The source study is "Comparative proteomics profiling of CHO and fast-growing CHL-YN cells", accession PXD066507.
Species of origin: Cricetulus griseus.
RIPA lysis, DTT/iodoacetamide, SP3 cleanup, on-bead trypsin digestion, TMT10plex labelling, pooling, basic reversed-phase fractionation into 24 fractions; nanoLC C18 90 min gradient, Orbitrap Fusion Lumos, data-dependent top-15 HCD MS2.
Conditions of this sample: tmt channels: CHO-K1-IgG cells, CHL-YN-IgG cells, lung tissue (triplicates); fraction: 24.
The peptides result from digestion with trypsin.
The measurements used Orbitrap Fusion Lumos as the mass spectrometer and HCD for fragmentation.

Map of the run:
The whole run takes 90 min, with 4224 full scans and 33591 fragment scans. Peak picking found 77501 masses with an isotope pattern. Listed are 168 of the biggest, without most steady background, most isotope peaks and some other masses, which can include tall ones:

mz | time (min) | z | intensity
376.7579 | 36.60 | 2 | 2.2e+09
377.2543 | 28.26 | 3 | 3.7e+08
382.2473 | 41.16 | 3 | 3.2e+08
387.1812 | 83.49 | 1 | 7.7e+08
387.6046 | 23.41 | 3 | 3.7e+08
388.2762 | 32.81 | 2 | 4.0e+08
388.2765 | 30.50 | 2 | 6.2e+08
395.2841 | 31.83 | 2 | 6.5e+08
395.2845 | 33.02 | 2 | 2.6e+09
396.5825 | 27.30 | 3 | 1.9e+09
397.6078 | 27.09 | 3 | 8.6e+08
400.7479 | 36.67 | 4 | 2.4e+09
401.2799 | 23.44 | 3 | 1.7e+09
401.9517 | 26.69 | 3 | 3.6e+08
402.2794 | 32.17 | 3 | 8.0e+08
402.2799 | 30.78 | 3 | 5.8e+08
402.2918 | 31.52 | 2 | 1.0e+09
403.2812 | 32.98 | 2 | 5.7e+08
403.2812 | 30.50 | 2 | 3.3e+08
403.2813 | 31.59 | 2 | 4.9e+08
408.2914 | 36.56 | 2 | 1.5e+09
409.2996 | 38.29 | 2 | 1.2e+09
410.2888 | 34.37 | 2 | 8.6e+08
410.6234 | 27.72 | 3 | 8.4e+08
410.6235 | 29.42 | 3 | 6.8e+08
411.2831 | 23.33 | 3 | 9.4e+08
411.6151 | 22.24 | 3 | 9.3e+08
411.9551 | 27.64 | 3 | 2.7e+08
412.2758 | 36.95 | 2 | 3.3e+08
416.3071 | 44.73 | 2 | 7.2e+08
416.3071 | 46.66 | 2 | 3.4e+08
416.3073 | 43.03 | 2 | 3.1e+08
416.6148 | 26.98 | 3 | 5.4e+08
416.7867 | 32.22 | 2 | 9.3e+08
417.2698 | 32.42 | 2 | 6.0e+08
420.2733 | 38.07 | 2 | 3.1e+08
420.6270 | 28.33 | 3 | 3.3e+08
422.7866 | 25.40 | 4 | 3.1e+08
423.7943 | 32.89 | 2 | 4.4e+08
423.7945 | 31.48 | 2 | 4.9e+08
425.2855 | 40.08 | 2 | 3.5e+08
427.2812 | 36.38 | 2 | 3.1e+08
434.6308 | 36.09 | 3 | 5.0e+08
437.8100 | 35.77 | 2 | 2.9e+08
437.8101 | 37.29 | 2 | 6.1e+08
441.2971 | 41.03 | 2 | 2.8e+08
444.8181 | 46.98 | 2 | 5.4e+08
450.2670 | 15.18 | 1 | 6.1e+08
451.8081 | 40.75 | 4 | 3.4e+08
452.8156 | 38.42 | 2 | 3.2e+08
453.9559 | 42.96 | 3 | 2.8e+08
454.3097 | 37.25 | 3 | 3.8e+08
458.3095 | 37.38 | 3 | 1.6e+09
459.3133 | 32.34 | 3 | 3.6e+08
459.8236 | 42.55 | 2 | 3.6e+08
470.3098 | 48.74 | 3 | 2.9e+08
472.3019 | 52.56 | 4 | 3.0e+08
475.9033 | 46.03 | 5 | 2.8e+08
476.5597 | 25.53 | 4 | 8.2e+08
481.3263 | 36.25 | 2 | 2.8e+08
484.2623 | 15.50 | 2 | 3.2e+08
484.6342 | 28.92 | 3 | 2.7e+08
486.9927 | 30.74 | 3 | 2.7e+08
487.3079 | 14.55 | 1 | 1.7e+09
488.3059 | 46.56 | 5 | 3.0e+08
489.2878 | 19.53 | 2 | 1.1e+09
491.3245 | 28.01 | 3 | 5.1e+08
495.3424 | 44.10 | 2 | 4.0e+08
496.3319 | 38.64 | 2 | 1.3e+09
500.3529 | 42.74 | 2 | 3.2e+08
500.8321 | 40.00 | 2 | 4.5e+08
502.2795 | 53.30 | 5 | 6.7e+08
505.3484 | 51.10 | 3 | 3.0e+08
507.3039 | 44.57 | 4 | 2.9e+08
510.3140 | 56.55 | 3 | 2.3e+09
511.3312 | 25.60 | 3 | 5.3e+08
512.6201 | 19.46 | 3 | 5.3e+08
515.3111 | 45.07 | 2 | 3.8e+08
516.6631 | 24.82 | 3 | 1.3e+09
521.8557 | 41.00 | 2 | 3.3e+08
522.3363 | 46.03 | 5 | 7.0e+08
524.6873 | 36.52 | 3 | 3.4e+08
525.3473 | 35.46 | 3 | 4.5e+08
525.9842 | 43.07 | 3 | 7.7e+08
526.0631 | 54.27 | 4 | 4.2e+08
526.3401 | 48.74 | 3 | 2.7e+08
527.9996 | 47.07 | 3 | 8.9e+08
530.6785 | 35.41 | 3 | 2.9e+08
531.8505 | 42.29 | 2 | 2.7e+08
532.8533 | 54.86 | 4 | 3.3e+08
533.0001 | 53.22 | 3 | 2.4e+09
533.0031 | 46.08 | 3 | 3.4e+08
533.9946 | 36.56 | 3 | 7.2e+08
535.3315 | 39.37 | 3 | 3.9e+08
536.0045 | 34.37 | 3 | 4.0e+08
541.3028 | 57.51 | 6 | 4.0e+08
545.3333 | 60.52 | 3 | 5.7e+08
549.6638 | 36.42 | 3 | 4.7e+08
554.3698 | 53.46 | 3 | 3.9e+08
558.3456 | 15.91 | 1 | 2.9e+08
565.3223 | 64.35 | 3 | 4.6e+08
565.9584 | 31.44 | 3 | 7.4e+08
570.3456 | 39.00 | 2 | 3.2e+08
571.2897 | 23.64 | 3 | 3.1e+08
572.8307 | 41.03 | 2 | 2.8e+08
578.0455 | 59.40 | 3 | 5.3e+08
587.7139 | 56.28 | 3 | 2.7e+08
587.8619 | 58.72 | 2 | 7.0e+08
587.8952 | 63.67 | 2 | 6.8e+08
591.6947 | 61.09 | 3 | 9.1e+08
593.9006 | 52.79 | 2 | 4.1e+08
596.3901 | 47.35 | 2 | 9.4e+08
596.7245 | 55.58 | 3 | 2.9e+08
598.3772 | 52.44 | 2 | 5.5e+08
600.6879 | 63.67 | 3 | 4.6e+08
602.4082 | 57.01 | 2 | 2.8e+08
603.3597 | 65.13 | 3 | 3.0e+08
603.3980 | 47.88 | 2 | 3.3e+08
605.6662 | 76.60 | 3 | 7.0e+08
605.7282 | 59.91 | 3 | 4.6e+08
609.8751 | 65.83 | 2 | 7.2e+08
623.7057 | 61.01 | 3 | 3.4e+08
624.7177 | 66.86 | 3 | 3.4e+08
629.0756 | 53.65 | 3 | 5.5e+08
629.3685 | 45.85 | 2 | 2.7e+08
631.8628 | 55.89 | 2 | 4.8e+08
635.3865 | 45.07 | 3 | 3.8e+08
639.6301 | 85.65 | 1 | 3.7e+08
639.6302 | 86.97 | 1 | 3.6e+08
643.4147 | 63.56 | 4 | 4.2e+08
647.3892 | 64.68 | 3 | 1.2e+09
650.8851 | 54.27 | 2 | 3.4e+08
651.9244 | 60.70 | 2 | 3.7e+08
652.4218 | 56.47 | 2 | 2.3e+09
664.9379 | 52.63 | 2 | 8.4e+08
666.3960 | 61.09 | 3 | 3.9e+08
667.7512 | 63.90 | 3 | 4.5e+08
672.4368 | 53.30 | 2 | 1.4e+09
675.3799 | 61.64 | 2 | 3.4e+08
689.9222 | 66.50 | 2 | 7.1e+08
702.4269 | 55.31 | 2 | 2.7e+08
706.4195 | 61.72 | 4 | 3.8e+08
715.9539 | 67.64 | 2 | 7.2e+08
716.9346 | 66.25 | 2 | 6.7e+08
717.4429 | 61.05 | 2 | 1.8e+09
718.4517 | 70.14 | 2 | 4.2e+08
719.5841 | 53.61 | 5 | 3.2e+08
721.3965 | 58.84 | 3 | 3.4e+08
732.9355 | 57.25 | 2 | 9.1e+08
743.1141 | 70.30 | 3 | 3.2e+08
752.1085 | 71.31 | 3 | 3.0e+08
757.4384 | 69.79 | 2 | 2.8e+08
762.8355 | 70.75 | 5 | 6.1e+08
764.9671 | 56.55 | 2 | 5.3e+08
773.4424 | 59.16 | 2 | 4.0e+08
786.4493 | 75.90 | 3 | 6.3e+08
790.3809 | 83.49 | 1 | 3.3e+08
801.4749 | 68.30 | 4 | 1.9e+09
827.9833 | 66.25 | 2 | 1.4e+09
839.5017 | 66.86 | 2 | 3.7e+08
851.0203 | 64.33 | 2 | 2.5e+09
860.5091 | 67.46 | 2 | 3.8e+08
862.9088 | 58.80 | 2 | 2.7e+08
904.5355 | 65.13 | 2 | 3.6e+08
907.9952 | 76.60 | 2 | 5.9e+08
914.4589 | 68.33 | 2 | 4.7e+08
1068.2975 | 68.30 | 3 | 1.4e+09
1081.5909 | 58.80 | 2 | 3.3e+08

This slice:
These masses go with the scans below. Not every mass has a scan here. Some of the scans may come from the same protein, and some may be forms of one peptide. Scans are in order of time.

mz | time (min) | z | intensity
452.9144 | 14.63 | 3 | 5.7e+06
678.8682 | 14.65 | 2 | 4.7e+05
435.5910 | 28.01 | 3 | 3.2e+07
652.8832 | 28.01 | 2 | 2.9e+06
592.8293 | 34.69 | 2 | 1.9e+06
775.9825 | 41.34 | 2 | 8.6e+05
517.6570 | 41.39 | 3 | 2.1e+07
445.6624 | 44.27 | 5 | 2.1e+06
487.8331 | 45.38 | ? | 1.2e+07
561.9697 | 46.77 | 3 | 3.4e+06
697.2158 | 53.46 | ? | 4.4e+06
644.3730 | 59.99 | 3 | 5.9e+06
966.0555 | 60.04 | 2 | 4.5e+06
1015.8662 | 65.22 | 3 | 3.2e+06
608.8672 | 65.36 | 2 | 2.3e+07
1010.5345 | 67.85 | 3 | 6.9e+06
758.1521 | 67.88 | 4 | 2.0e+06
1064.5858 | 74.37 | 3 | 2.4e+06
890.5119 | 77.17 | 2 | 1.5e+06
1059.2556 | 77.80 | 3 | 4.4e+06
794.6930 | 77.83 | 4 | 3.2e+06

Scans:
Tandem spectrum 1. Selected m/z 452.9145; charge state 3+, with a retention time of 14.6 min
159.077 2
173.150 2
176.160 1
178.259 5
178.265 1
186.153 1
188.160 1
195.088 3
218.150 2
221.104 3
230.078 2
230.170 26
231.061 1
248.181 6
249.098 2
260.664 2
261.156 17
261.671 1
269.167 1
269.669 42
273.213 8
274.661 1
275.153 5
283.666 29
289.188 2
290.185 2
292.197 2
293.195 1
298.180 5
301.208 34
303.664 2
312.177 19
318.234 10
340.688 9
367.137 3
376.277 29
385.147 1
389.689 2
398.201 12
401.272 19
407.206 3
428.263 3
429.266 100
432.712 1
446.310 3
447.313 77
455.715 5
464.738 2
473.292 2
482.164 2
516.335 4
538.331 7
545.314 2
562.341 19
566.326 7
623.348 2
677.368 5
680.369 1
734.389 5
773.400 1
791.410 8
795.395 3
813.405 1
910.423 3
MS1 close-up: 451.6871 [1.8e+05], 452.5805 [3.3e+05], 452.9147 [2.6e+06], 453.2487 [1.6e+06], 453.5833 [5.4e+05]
Annotation: y1 +K[+229.1629] (376.28), y2 +A (447.31), y3 +N[+0.9840] (562.34), y4 +D (677.37), y5 +G (734.39), y6 +G (791.41), y7++ +H (464.74), b1 +[+229.1629]-A (301.21), b2 +Q (429.27), b3 +H (566.33), b3++ (283.67), b4 +G (623.35), b4++ (312.18), b5 +G (680.37), b5++ (340.69), b6 +D (795.40), b6++ (398.20), b7 +N[+0.9840] (910.42), b7++ (455.72), y3-NH3 (545.31), y6-H2O (773.40), b3-H2O++ (274.66), b3-NH3++ (275.15), b4-NH3++ (303.66), b6-NH3++ (389.69), a1 (273.21), a2 (401.27), a3 (538.33), internal HG (195.09), internal GGD (230.08), internal DN[+0.9840] (231.06), internal HGGD (367.14), intact tag (230.17)
Proposed sequence: [+229.1629]-AQHGGDN[+0.9840]AK[+229.1629] [high, 99%]

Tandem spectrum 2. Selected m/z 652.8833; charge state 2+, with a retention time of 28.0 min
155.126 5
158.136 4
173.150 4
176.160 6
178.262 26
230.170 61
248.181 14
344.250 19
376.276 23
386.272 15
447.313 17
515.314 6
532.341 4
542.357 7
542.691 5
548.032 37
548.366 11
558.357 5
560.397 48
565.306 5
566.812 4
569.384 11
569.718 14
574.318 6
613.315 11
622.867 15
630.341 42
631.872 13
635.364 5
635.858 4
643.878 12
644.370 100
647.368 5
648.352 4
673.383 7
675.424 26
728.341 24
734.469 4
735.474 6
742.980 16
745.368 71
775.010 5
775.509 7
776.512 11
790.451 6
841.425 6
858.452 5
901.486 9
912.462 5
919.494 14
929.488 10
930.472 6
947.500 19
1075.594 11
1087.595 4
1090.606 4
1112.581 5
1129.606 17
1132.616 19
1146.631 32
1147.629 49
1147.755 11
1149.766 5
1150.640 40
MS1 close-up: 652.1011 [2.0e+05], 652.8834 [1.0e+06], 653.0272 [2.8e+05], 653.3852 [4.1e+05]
Annotation: y1 +K[+229.1629] (376.28), y2 +A (447.31), y3 +I (560.40), y4 +D (675.42), y5 +D (790.45), y6 +E (919.49), b1 +[+229.1629]-R (386.27), b2 +E (515.31), b3 +D (630.34), b4 +D (745.37), b5 +I (858.45), b6 +A (929.49), y6-H2O (901.49), b3-NH3 (613.32), b4-NH3 (728.34), b5-NH3 (841.43), b6-NH3 (912.46), precursor-H2O++ (643.88), precursor-NH3++ (644.37), intact tag (230.17)
Proposed sequence: [+229.1629]-REDDIAK[+229.1629] [high, 99%]

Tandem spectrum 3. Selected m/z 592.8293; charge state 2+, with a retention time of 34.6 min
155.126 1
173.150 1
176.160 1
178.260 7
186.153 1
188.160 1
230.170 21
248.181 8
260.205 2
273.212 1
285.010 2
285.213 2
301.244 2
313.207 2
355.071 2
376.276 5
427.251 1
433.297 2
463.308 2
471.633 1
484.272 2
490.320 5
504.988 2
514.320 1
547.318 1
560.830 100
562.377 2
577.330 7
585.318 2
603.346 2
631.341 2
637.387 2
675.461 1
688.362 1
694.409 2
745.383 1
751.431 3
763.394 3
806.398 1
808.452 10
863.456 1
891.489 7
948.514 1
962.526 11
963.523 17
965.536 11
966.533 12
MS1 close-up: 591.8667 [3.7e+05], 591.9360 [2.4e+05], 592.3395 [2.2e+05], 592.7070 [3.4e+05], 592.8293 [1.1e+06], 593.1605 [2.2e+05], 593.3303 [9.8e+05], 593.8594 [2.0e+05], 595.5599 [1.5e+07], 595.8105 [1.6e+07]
Annotation: y1 +K[+229.1629] (376.28), y2 +G (433.30), y3 +G (490.32), y4 +F (637.39), y5 +G (694.41), y6 +G (751.43), y7 +G (808.45), b3-CH4SO (427.25), b4-CH4SO (484.27), b5-CH4SO (631.34), b6-CH4SO (688.36), b7-CH4SO (745.38), precursor-CH4SO++ (560.83), intact tag (230.17)
Proposed sequence: [+229.1629]-M[+15.9949]GGGFGGK[+229.1629] [fairly high, 90%]

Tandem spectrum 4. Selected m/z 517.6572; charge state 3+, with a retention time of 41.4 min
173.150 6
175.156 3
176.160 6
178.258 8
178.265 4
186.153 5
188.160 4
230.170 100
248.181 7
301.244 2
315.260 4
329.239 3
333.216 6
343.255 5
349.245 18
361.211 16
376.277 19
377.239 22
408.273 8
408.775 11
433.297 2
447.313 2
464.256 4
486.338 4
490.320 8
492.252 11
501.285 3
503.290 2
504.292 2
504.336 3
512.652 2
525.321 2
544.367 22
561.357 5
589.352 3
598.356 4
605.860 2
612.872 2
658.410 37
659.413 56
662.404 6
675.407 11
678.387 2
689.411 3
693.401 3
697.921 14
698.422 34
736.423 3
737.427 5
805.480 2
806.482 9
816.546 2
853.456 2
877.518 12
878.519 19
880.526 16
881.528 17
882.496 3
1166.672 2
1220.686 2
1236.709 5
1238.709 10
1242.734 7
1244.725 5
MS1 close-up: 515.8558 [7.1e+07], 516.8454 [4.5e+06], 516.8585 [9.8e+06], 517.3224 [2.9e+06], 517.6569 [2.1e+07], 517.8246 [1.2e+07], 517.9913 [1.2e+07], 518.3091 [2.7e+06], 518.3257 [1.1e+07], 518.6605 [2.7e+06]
Annotation: y1 +K[+229.1629] (376.28), y2 +Q (504.34), y4 +TM (736.42), b1 +[+229.1629]-L (343.26), b3++ +K[+229.1629]D (408.27), a1 (315.26), intact tag (230.17)
Proposed sequence: [+229.1629]-LK[+229.1629]DTMQK[+229.1629] [fairly high, 90%]

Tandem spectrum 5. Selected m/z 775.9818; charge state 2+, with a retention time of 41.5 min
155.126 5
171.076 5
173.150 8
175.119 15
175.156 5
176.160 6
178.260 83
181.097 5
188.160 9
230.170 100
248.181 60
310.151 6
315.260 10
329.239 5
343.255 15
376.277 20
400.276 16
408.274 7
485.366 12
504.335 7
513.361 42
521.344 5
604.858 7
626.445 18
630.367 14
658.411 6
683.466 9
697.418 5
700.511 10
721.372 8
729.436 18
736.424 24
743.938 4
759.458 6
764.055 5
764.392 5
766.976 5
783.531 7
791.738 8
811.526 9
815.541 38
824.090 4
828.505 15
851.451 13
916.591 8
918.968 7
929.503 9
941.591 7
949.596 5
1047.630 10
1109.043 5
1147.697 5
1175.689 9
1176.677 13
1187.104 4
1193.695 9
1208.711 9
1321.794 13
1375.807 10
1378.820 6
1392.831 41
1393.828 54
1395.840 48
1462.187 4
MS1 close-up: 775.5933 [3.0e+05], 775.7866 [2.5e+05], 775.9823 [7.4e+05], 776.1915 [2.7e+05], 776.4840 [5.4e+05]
Same neutral mass as scan 4, in a different charge state and at about the same time. Shared peaks include scan 4's b1, y1, y2 and y4.
Annotation: y1 +K[+229.1629] (376.28), y2 +Q (504.34), y4 +TM (736.42), y5 +D (851.45), y6 +K[+229.1629] (1208.71), y6++ (604.86), b1 +[+229.1629]-L (343.26), b2 +K[+229.1629] (700.51), b3 +D (815.54), b4 +T (916.59), b5 +M (1047.63), b6 +Q (1175.69), a1 (315.26), a6 (1147.70), precursor-H2O++ (766.98), intact tag (230.17)
Proposed sequence: [+229.1629]-LK[+229.1629]DTMQK[+229.1629] [high, 99%]

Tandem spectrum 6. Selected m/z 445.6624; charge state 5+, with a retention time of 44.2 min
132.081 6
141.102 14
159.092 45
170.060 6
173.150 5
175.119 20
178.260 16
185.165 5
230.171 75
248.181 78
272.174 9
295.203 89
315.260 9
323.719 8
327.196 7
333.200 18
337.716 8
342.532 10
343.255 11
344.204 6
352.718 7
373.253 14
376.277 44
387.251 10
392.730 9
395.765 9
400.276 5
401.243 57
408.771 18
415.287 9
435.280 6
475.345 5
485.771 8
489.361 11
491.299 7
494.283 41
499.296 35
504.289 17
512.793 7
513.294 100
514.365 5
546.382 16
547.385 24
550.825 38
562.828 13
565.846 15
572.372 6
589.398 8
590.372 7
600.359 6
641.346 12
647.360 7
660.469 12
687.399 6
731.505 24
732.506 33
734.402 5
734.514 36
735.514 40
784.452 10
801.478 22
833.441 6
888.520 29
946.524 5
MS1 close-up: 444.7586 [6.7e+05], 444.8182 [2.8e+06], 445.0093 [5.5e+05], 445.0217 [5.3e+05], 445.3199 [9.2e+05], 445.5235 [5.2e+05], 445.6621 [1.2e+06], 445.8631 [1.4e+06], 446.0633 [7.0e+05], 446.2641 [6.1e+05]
Annotation: no ion series assigned
Proposed sequence: unknown

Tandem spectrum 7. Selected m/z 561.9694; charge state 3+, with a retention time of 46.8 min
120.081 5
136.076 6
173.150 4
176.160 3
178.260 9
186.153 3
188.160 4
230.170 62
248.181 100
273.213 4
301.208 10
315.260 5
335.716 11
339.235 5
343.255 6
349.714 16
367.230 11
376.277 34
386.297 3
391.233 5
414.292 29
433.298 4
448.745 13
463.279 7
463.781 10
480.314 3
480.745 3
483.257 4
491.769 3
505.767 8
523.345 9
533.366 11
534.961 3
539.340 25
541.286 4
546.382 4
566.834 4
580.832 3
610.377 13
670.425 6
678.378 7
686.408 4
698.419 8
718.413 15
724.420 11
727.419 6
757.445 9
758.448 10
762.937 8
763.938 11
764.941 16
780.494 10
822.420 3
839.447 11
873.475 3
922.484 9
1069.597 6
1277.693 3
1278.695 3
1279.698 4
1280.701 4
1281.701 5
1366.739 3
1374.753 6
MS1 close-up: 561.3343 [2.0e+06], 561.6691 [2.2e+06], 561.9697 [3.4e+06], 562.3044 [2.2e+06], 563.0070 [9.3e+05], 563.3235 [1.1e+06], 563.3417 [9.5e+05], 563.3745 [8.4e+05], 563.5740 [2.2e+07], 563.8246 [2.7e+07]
Annotation: y1 +K[+229.1629] (376.28), y2 +Y (539.34), y3 +A (610.38), y4 +N (724.42), y5 +D (839.45), b1 +[+229.1629]-A (301.21), b2 +L (414.29), b4 +FH (698.42), b4++ (349.71), b6++ +M[+15.9949]D (480.75), y5-NH3 (822.42), y6-CH4SO (922.48), a1 (273.21), a2 (386.30), a3 (533.37), a4 (670.43), immonium F (120.08), immonium Y (136.08), intact tag (230.17)
Proposed sequence: [+229.1629]-ALFHM[+15.9949]DNAYK[+229.1629] [high, 99%]

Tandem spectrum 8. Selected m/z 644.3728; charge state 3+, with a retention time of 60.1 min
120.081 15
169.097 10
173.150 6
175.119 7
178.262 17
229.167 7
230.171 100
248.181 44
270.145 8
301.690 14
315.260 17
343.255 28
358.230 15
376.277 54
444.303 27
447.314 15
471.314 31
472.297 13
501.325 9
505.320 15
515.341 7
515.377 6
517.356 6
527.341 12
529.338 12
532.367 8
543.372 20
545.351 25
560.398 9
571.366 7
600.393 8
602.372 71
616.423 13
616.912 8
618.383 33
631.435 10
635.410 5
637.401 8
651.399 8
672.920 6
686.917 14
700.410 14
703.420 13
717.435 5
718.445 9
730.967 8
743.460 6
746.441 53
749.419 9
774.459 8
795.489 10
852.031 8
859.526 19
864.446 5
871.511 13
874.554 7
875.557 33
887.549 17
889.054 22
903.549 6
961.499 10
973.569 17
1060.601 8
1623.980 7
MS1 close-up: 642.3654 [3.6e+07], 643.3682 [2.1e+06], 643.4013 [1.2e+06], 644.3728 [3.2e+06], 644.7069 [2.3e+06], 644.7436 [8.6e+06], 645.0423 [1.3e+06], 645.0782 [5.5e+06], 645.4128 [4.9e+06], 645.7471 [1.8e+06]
Annotation: y1 +K[+229.1629] (376.28), y2 +E (505.32), y3 +P (602.37), y3++ (301.69), y4 +T (703.42), y5 +A (774.46), y6 +P (871.51), b1 +[+229.1629]-Q (358.23), b2 +L (471.31), b3 +F (618.38), b4 +Q (746.44), b5 +L (859.53), b6 +N (973.57), b7 +S (1060.60), a4 (718.45), internal PAT (270.15), immonium F (120.08), intact tag (230.17)
Proposed sequence: [+229.1629]-QLFQLNSPATPEK[+229.1629] [high, 99%]
Likely interfering peptide: [+229.1629]-IEVEK[+229.1629]PFAIAK[+229.1629], 3+, precursor 644.74. Ions: y2 (447.31), b2 (472.30), y3 (560.40), b3 (571.37), y4 (631.44), b4 (700.41), y6 (875.56)

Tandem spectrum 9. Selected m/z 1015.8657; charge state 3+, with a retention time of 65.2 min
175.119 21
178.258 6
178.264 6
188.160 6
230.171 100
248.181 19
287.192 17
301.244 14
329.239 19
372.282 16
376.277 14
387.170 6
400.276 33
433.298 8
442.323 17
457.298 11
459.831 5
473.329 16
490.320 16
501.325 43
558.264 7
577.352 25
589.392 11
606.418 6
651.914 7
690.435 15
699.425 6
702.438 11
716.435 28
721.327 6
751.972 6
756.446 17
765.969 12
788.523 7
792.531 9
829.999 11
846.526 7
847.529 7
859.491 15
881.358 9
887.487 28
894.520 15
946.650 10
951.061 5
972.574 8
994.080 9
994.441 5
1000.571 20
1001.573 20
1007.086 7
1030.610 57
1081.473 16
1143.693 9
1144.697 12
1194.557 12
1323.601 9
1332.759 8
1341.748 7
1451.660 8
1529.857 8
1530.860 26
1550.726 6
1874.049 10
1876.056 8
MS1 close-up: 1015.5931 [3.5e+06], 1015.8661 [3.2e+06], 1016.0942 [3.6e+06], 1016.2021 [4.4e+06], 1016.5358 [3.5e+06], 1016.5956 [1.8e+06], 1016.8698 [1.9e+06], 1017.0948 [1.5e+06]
Annotation: y1 +R (175.12), b1 +[+229.1629]-V (329.24), b2 +L (442.32), b3 +F (589.39), b4 +K[+229.1629] (946.65), b8++ (651.91), b9++ +E (716.44), b10++ +V (765.97), b11++ +Q (830.00), b12++ +E (894.52), b13++ +L (951.06), y6-CH4SO (558.26), y7-CH4SO (721.33), y8-CH4SO (881.36), y9-CH4SO (994.44), y10-CH4SO (1081.47), y11-CH4SO (1194.56), y12-CH4SO (1323.60), y13-CH4SO (1451.66), y14-CH4SO (1550.73), a1 (301.24), intact tag (230.17)
Proposed sequence: [+229.1629]-VLFK[+229.1629]PGTTEVQELSLC[+57.0215]YGGM[+15.9949]ADR [high, 99%]
Likely interfering peptide: [+229.1629]-GLTPTGMLPSGVLSGGK[+229.1629], 2+, precursor 1015.59. Ions: y1 (376.28), b2 (400.28), y2 (433.30), y3 (490.32), b3 (501.33), y4 (577.35), y5 (690.44), b5 (699.43), b6 (756.45), y7 (846.53), b7 (887.49), b8 (1000.57), y9 (1030.61), y10 (1143.69), y14 (1529.86)

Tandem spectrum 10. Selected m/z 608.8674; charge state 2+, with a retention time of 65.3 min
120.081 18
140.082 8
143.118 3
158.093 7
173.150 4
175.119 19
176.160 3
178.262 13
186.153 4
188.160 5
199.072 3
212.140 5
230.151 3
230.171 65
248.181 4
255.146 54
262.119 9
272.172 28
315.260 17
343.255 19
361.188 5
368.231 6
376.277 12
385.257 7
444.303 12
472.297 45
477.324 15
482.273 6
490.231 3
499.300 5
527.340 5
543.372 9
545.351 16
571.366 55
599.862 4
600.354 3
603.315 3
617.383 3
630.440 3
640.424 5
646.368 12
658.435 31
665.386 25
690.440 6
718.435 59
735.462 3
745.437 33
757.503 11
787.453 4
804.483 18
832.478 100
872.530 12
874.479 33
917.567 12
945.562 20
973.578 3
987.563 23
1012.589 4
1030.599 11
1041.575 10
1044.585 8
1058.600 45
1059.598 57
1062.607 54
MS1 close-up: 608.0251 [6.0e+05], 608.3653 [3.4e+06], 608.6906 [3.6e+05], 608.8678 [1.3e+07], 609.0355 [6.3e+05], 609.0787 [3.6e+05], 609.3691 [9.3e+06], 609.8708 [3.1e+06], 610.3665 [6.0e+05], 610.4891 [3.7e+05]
Annotation: y1 +R (175.12), y2 +P (272.17), y3 +L (385.26), y4 +N (499.30), y5 +F (646.37), y6 +V (745.44), y7 +E (874.48), b1 +[+229.1629]-L (343.26), b2 +E (472.30), b3 +V (571.37), b4 +F (718.44), b5 +N (832.48), b6 +L (945.56), y1-NH3 (158.09), y2-NH3 (255.15), y3-NH3 (368.23), y4-NH3 (482.27), a1 (315.26), a2 (444.30), a3 (543.37), a4 (690.44), a5 (804.48), a6 (917.57), precursor-H2O++ (599.86), precursor-NH3++ (600.35), internal FN (262.12), internal VFN (361.19), internal EVFN (490.23), immonium F (120.08), intact tag (230.17)
Proposed sequence: [+229.1629]-LEVFNLPR [high, 99%]

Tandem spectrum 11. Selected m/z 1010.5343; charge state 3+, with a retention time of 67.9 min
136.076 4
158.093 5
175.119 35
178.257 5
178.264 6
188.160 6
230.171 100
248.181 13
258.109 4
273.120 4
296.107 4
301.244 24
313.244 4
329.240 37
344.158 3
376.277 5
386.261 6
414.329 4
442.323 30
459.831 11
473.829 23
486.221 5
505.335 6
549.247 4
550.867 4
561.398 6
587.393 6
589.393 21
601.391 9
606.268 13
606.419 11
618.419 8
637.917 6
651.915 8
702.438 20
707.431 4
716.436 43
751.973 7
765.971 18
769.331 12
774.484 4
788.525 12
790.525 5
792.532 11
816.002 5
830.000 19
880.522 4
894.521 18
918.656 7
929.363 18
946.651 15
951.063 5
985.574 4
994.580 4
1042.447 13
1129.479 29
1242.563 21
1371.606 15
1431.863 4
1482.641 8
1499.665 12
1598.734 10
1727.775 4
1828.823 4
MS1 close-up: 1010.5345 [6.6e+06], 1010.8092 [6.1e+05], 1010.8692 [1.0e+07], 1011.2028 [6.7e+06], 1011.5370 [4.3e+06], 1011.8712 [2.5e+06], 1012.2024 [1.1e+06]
Relative to scan 9, this peptide measures about 15.99 Da lighter. Recurring here: scan 9's b4, b8++, b9++, b10++, b11++, b12++, b13++ and y1.
Annotation: y1 +R (175.12), y5 (549.25), y6 +G (606.27), y7 +Y (769.33), y8 +C[+57.0215] (929.36), y9 +L (1042.45), y10 +S (1129.48), y11 +L (1242.56), y12 +E (1371.61), y13 +Q (1499.67), y14 +V (1598.73), y15 +E (1727.78), y16 +T (1828.82), b1 +[+229.1629]-V (329.24), b2 +L (442.32), b3 +F (589.39), b4 +K[+229.1629] (946.65), b4++ (473.83), b6++ +PG (550.87), b7++ +T (601.39), b8++ +T (651.92), b9 +E (1431.86), b9++ (716.44), b10++ +V (765.97), b11++ +Q (830.00), b12++ +E (894.52), b13++ +L (951.06), b14++ +S (994.58), y1-NH3 (158.09), y2-NH3 (273.12), y3-NH3 (344.16), y13-NH3 (1482.64), b9-H2O++ (707.43), b14-H2O++ (985.57), a1 (301.24), a2 (414.33), a3 (561.40), a4 (918.66), internal QE (258.11), internal EVQE (486.22), internal FK[+229.1629] (505.34), internal LFK[+229.1629] (618.42), immonium Y (136.08), intact tag (230.17)
Proposed sequence: [+229.1629]-VLFK[+229.1629]PGTTEVQELSLC[+57.0215]YGGMADR [high, 99%]

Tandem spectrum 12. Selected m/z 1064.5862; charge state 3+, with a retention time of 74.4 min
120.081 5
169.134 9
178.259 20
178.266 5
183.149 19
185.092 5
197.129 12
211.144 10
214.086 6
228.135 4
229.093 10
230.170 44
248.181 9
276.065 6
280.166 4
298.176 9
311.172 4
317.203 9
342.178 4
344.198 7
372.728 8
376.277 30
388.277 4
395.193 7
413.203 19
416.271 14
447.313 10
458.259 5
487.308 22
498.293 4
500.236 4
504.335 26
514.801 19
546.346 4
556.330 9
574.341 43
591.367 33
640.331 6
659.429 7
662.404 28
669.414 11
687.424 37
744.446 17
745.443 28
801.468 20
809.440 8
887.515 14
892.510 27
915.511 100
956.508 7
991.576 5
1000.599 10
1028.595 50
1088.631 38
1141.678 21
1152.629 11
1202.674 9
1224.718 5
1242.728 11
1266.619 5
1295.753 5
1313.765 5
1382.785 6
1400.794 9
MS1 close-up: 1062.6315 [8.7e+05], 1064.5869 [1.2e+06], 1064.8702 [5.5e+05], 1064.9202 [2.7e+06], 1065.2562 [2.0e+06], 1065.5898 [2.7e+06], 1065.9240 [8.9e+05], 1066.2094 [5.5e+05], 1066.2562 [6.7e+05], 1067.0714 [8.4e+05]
Annotation: y1 +K[+229.1629] (376.28), y2 +A (447.31), y3 +G (504.34), y4 +S (591.37), y5 +A (662.40), y6 +M[+15.9949] (809.44), y7 +F (956.51), y9 +PV (1152.63), b1 +[+229.1629]-S (317.20), b2 +V (416.27), b3 +A (487.31), b4 +S (574.34), b5 +I (687.42), b6 +G (744.45), b7 +G (801.47), b8 +N (915.51), b9 +I (1028.60), b10 +I (1141.68), b11 +T (1242.73), b12 +A (1313.77), b13 +S (1400.79), y6-CH4SO (745.44), y7-CH4SO (892.51), y8-CH4SO (991.58), y9-CH4SO (1088.63), y10-CH4SO (1202.67), b4-H2O (556.33), b5-H2O (669.41), b11-H2O (1224.72), b12-H2O (1295.75), b13-H2O (1382.79), a2 (388.28), a4 (546.35), a5 (659.43), a8 (887.52), a9 (1000.60), internal PV-CO (169.13), internal PI-CO (183.15), internal SP (185.09), internal PV (197.13), internal PI (211.14), internal NI (228.14), internal GGN (229.09), internal SPI-H2O (280.17), internal SPI (298.18), internal NPV (311.17), internal IGGN (342.18), internal PVF (344.20), internal PISD (413.20), internal PISDLN (640.33), immonium F (120.08), intact tag (230.17)
Proposed sequence: [+229.1629]-SVASIGGNIITASPISDLNPVFM[+15.9949]ASGAK[+229.1629] [high, 99%]

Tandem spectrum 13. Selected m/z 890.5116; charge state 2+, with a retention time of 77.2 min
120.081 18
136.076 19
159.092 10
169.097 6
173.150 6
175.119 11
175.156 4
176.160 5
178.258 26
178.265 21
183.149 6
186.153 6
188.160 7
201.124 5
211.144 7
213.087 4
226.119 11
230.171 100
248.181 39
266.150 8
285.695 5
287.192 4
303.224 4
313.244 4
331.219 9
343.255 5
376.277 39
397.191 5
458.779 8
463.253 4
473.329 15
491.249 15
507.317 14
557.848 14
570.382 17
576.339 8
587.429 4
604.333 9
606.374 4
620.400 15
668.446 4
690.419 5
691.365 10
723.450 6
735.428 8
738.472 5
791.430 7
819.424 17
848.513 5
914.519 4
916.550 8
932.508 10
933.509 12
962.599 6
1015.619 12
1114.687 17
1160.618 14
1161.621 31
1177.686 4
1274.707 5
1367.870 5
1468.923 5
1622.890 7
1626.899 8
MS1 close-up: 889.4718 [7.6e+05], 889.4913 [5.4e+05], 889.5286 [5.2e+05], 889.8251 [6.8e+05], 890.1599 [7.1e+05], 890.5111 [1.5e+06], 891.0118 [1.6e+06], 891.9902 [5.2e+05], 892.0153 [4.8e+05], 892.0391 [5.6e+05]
Annotation: y1 +K[+229.1629] (376.28), y2 +M (507.32), y3 +I (620.40), y4 +D (735.43), y5 +L (848.51), b1 +[+229.1629]-T (331.22), b2 +C[+57.0215] (491.25), b3 +L (604.33), b4 +S (691.37), b5 +Q (819.42), b6 +L (932.51), b8 +LD (1160.62), a1 (303.22), a2 (463.25), a3 (576.34), a5 (791.43), intact tag (230.17), b6 isotope (933.51)
Proposed sequence: [+229.1629]-TC[+57.0215]LSQLLDIMK[+229.1629] [high, 99%]

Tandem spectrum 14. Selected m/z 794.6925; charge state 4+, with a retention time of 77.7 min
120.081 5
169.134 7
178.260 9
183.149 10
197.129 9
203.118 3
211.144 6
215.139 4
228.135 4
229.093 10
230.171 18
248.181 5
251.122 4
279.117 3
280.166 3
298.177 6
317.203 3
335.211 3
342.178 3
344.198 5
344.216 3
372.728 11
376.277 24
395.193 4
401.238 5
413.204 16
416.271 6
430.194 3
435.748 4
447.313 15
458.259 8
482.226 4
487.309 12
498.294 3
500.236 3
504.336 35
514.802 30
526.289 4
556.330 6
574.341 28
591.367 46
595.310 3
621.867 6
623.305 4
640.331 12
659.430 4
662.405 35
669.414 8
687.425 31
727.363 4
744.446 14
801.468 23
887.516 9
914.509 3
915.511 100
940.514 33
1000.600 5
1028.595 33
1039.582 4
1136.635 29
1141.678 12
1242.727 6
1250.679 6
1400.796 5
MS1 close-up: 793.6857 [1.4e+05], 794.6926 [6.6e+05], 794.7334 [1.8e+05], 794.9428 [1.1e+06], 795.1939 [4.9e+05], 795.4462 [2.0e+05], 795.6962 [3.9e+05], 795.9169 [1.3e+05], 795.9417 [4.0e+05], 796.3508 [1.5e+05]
Against scan 12, the neutral mass is about 16.00 Da lighter. Shared peaks include that scan's b10, b11, b13, y1, y2, y3, y4 and y5. Shifted by that mass: that scan's y7 to 940.51, y9 to 1136.64.
Annotation: y1 +K[+229.1629] (376.28), y2 +A (447.31), y3 +G (504.34), y4 +S (591.37), y5 +A (662.41), y7 +FM (940.51), y8 +V (1039.58), y9 +P (1136.64), y10 +N (1250.68), b1 +[+229.1629]-S (317.20), b2 +V (416.27), b3 +A (487.31), b4 +S (574.34), b5 +I (687.43), b6 +G (744.45), b7 +G (801.47), b8 +N (915.51), b9 +I (1028.60), b10 +I (1141.68), b11 +T (1242.73), b13 +AS (1400.80), b4-H2O (556.33), b5-H2O (669.41), a5 (659.43), a8 (887.52), a9 (1000.60), internal PV-CO (169.13), internal PI-CO (183.15), internal PV (197.13), internal PI (211.14), internal IT (215.14), internal NI (228.14), internal GGN (229.09), internal FM-CO (251.12), internal FM (279.12), internal SPI-H2O (280.17), internal SPI (298.18), internal IGGN (342.18), internal PVF (344.20), internal PISD (413.20), internal SDLN (430.19), internal PISDL (526.29), internal PISDLN (640.33), immonium F (120.08), intact tag (230.17)
Proposed sequence: [+229.1629]-SVASIGGNIITASPISDLNPVFMASGAK[+229.1629] [high, 99%]

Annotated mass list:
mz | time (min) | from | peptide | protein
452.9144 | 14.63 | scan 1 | [+229.1629]-AQHGGDN[+0.9840]AK[+229.1629] | Xanthine dehydrogenase/oxidase (A0A061I0X3)
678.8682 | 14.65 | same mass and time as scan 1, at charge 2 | [+229.1629]-AQHGGDN[+0.9840]AK[+229.1629] | Xanthine dehydrogenase/oxidase (A0A061I0X3)
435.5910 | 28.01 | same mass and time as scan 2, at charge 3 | [+229.1629]-REDDIAK[+229.1629] | Xanthine dehydrogenase/oxidase (A0A061I0X3)
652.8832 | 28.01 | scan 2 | [+229.1629]-REDDIAK[+229.1629] | Xanthine dehydrogenase/oxidase (A0A061I0X3)
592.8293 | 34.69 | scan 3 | [+229.1629]-M[+15.9949]GGGFGGK[+229.1629] | Xanthine dehydrogenase/oxidase (A0A061I0X3)
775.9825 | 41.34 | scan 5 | [+229.1629]-LK[+229.1629]DTMQK[+229.1629] | Xanthine dehydrogenase/oxidase (A0A061I0X3)
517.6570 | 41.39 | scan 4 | [+229.1629]-LK[+229.1629]DTMQK[+229.1629] | Xanthine dehydrogenase/oxidase (A0A061I0X3)
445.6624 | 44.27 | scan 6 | unlabelled | -
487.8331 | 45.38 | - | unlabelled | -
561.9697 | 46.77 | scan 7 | [+229.1629]-ALFHM[+15.9949]DNAYK[+229.1629] | Xanthine dehydrogenase/oxidase (A0A061I0X3)
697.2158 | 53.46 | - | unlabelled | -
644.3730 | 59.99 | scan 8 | [+229.1629]-QLFQLNSPATPEK[+229.1629] | Xanthine dehydrogenase/oxidase (A0A061I0X3)
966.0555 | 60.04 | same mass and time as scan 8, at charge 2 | [+229.1629]-QLFQLNSPATPEK[+229.1629] | Xanthine dehydrogenase/oxidase (A0A061I0X3)
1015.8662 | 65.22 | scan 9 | [+229.1629]-VLFK[+229.1629]PGTTEVQELSLC[+57.0215]YGGM[+15.9949]ADR | Xanthine dehydrogenase/oxidase (A0A061I0X3)
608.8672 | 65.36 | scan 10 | [+229.1629]-LEVFNLPR | Xanthine dehydrogenase/oxidase (A0A061I0X3)
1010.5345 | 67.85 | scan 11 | [+229.1629]-VLFK[+229.1629]PGTTEVQELSLC[+57.0215]YGGMADR | Xanthine dehydrogenase/oxidase (A0A061I0X3)
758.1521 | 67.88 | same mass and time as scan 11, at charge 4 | [+229.1629]-VLFK[+229.1629]PGTTEVQELSLC[+57.0215]YGGMADR | Xanthine dehydrogenase/oxidase (A0A061I0X3)
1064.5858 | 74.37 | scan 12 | [+229.1629]-SVASIGGNIITASPISDLNPVFM[+15.9949]ASGAK[+229.1629] | Xanthine dehydrogenase/oxidase (A0A061I0X3)
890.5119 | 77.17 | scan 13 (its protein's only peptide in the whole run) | [+229.1629]-TC[+57.0215]LSQLLDIMK[+229.1629] | Ccnh (rests on one peptide)
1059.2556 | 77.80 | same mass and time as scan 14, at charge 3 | [+229.1629]-SVASIGGNIITASPISDLNPVFMASGAK[+229.1629] | Xanthine dehydrogenase/oxidase (A0A061I0X3)
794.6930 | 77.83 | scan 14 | [+229.1629]-SVASIGGNIITASPISDLNPVFMASGAK[+229.1629] | Xanthine dehydrogenase/oxidase (A0A061I0X3)

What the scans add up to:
- Scans 1, 2, 3, 4, 5, 7, 8, 9, 10, 11, 12 and 14: 9 peptides of Xanthine dehydrogenase/oxidase (H671_7g18408, A0A061I0X3). These scans cover residues 306-312, 431-458, 514-520, 527-549, 882-889, 969-978, 1047-1054 and 1371-1392 of its 1420 residues.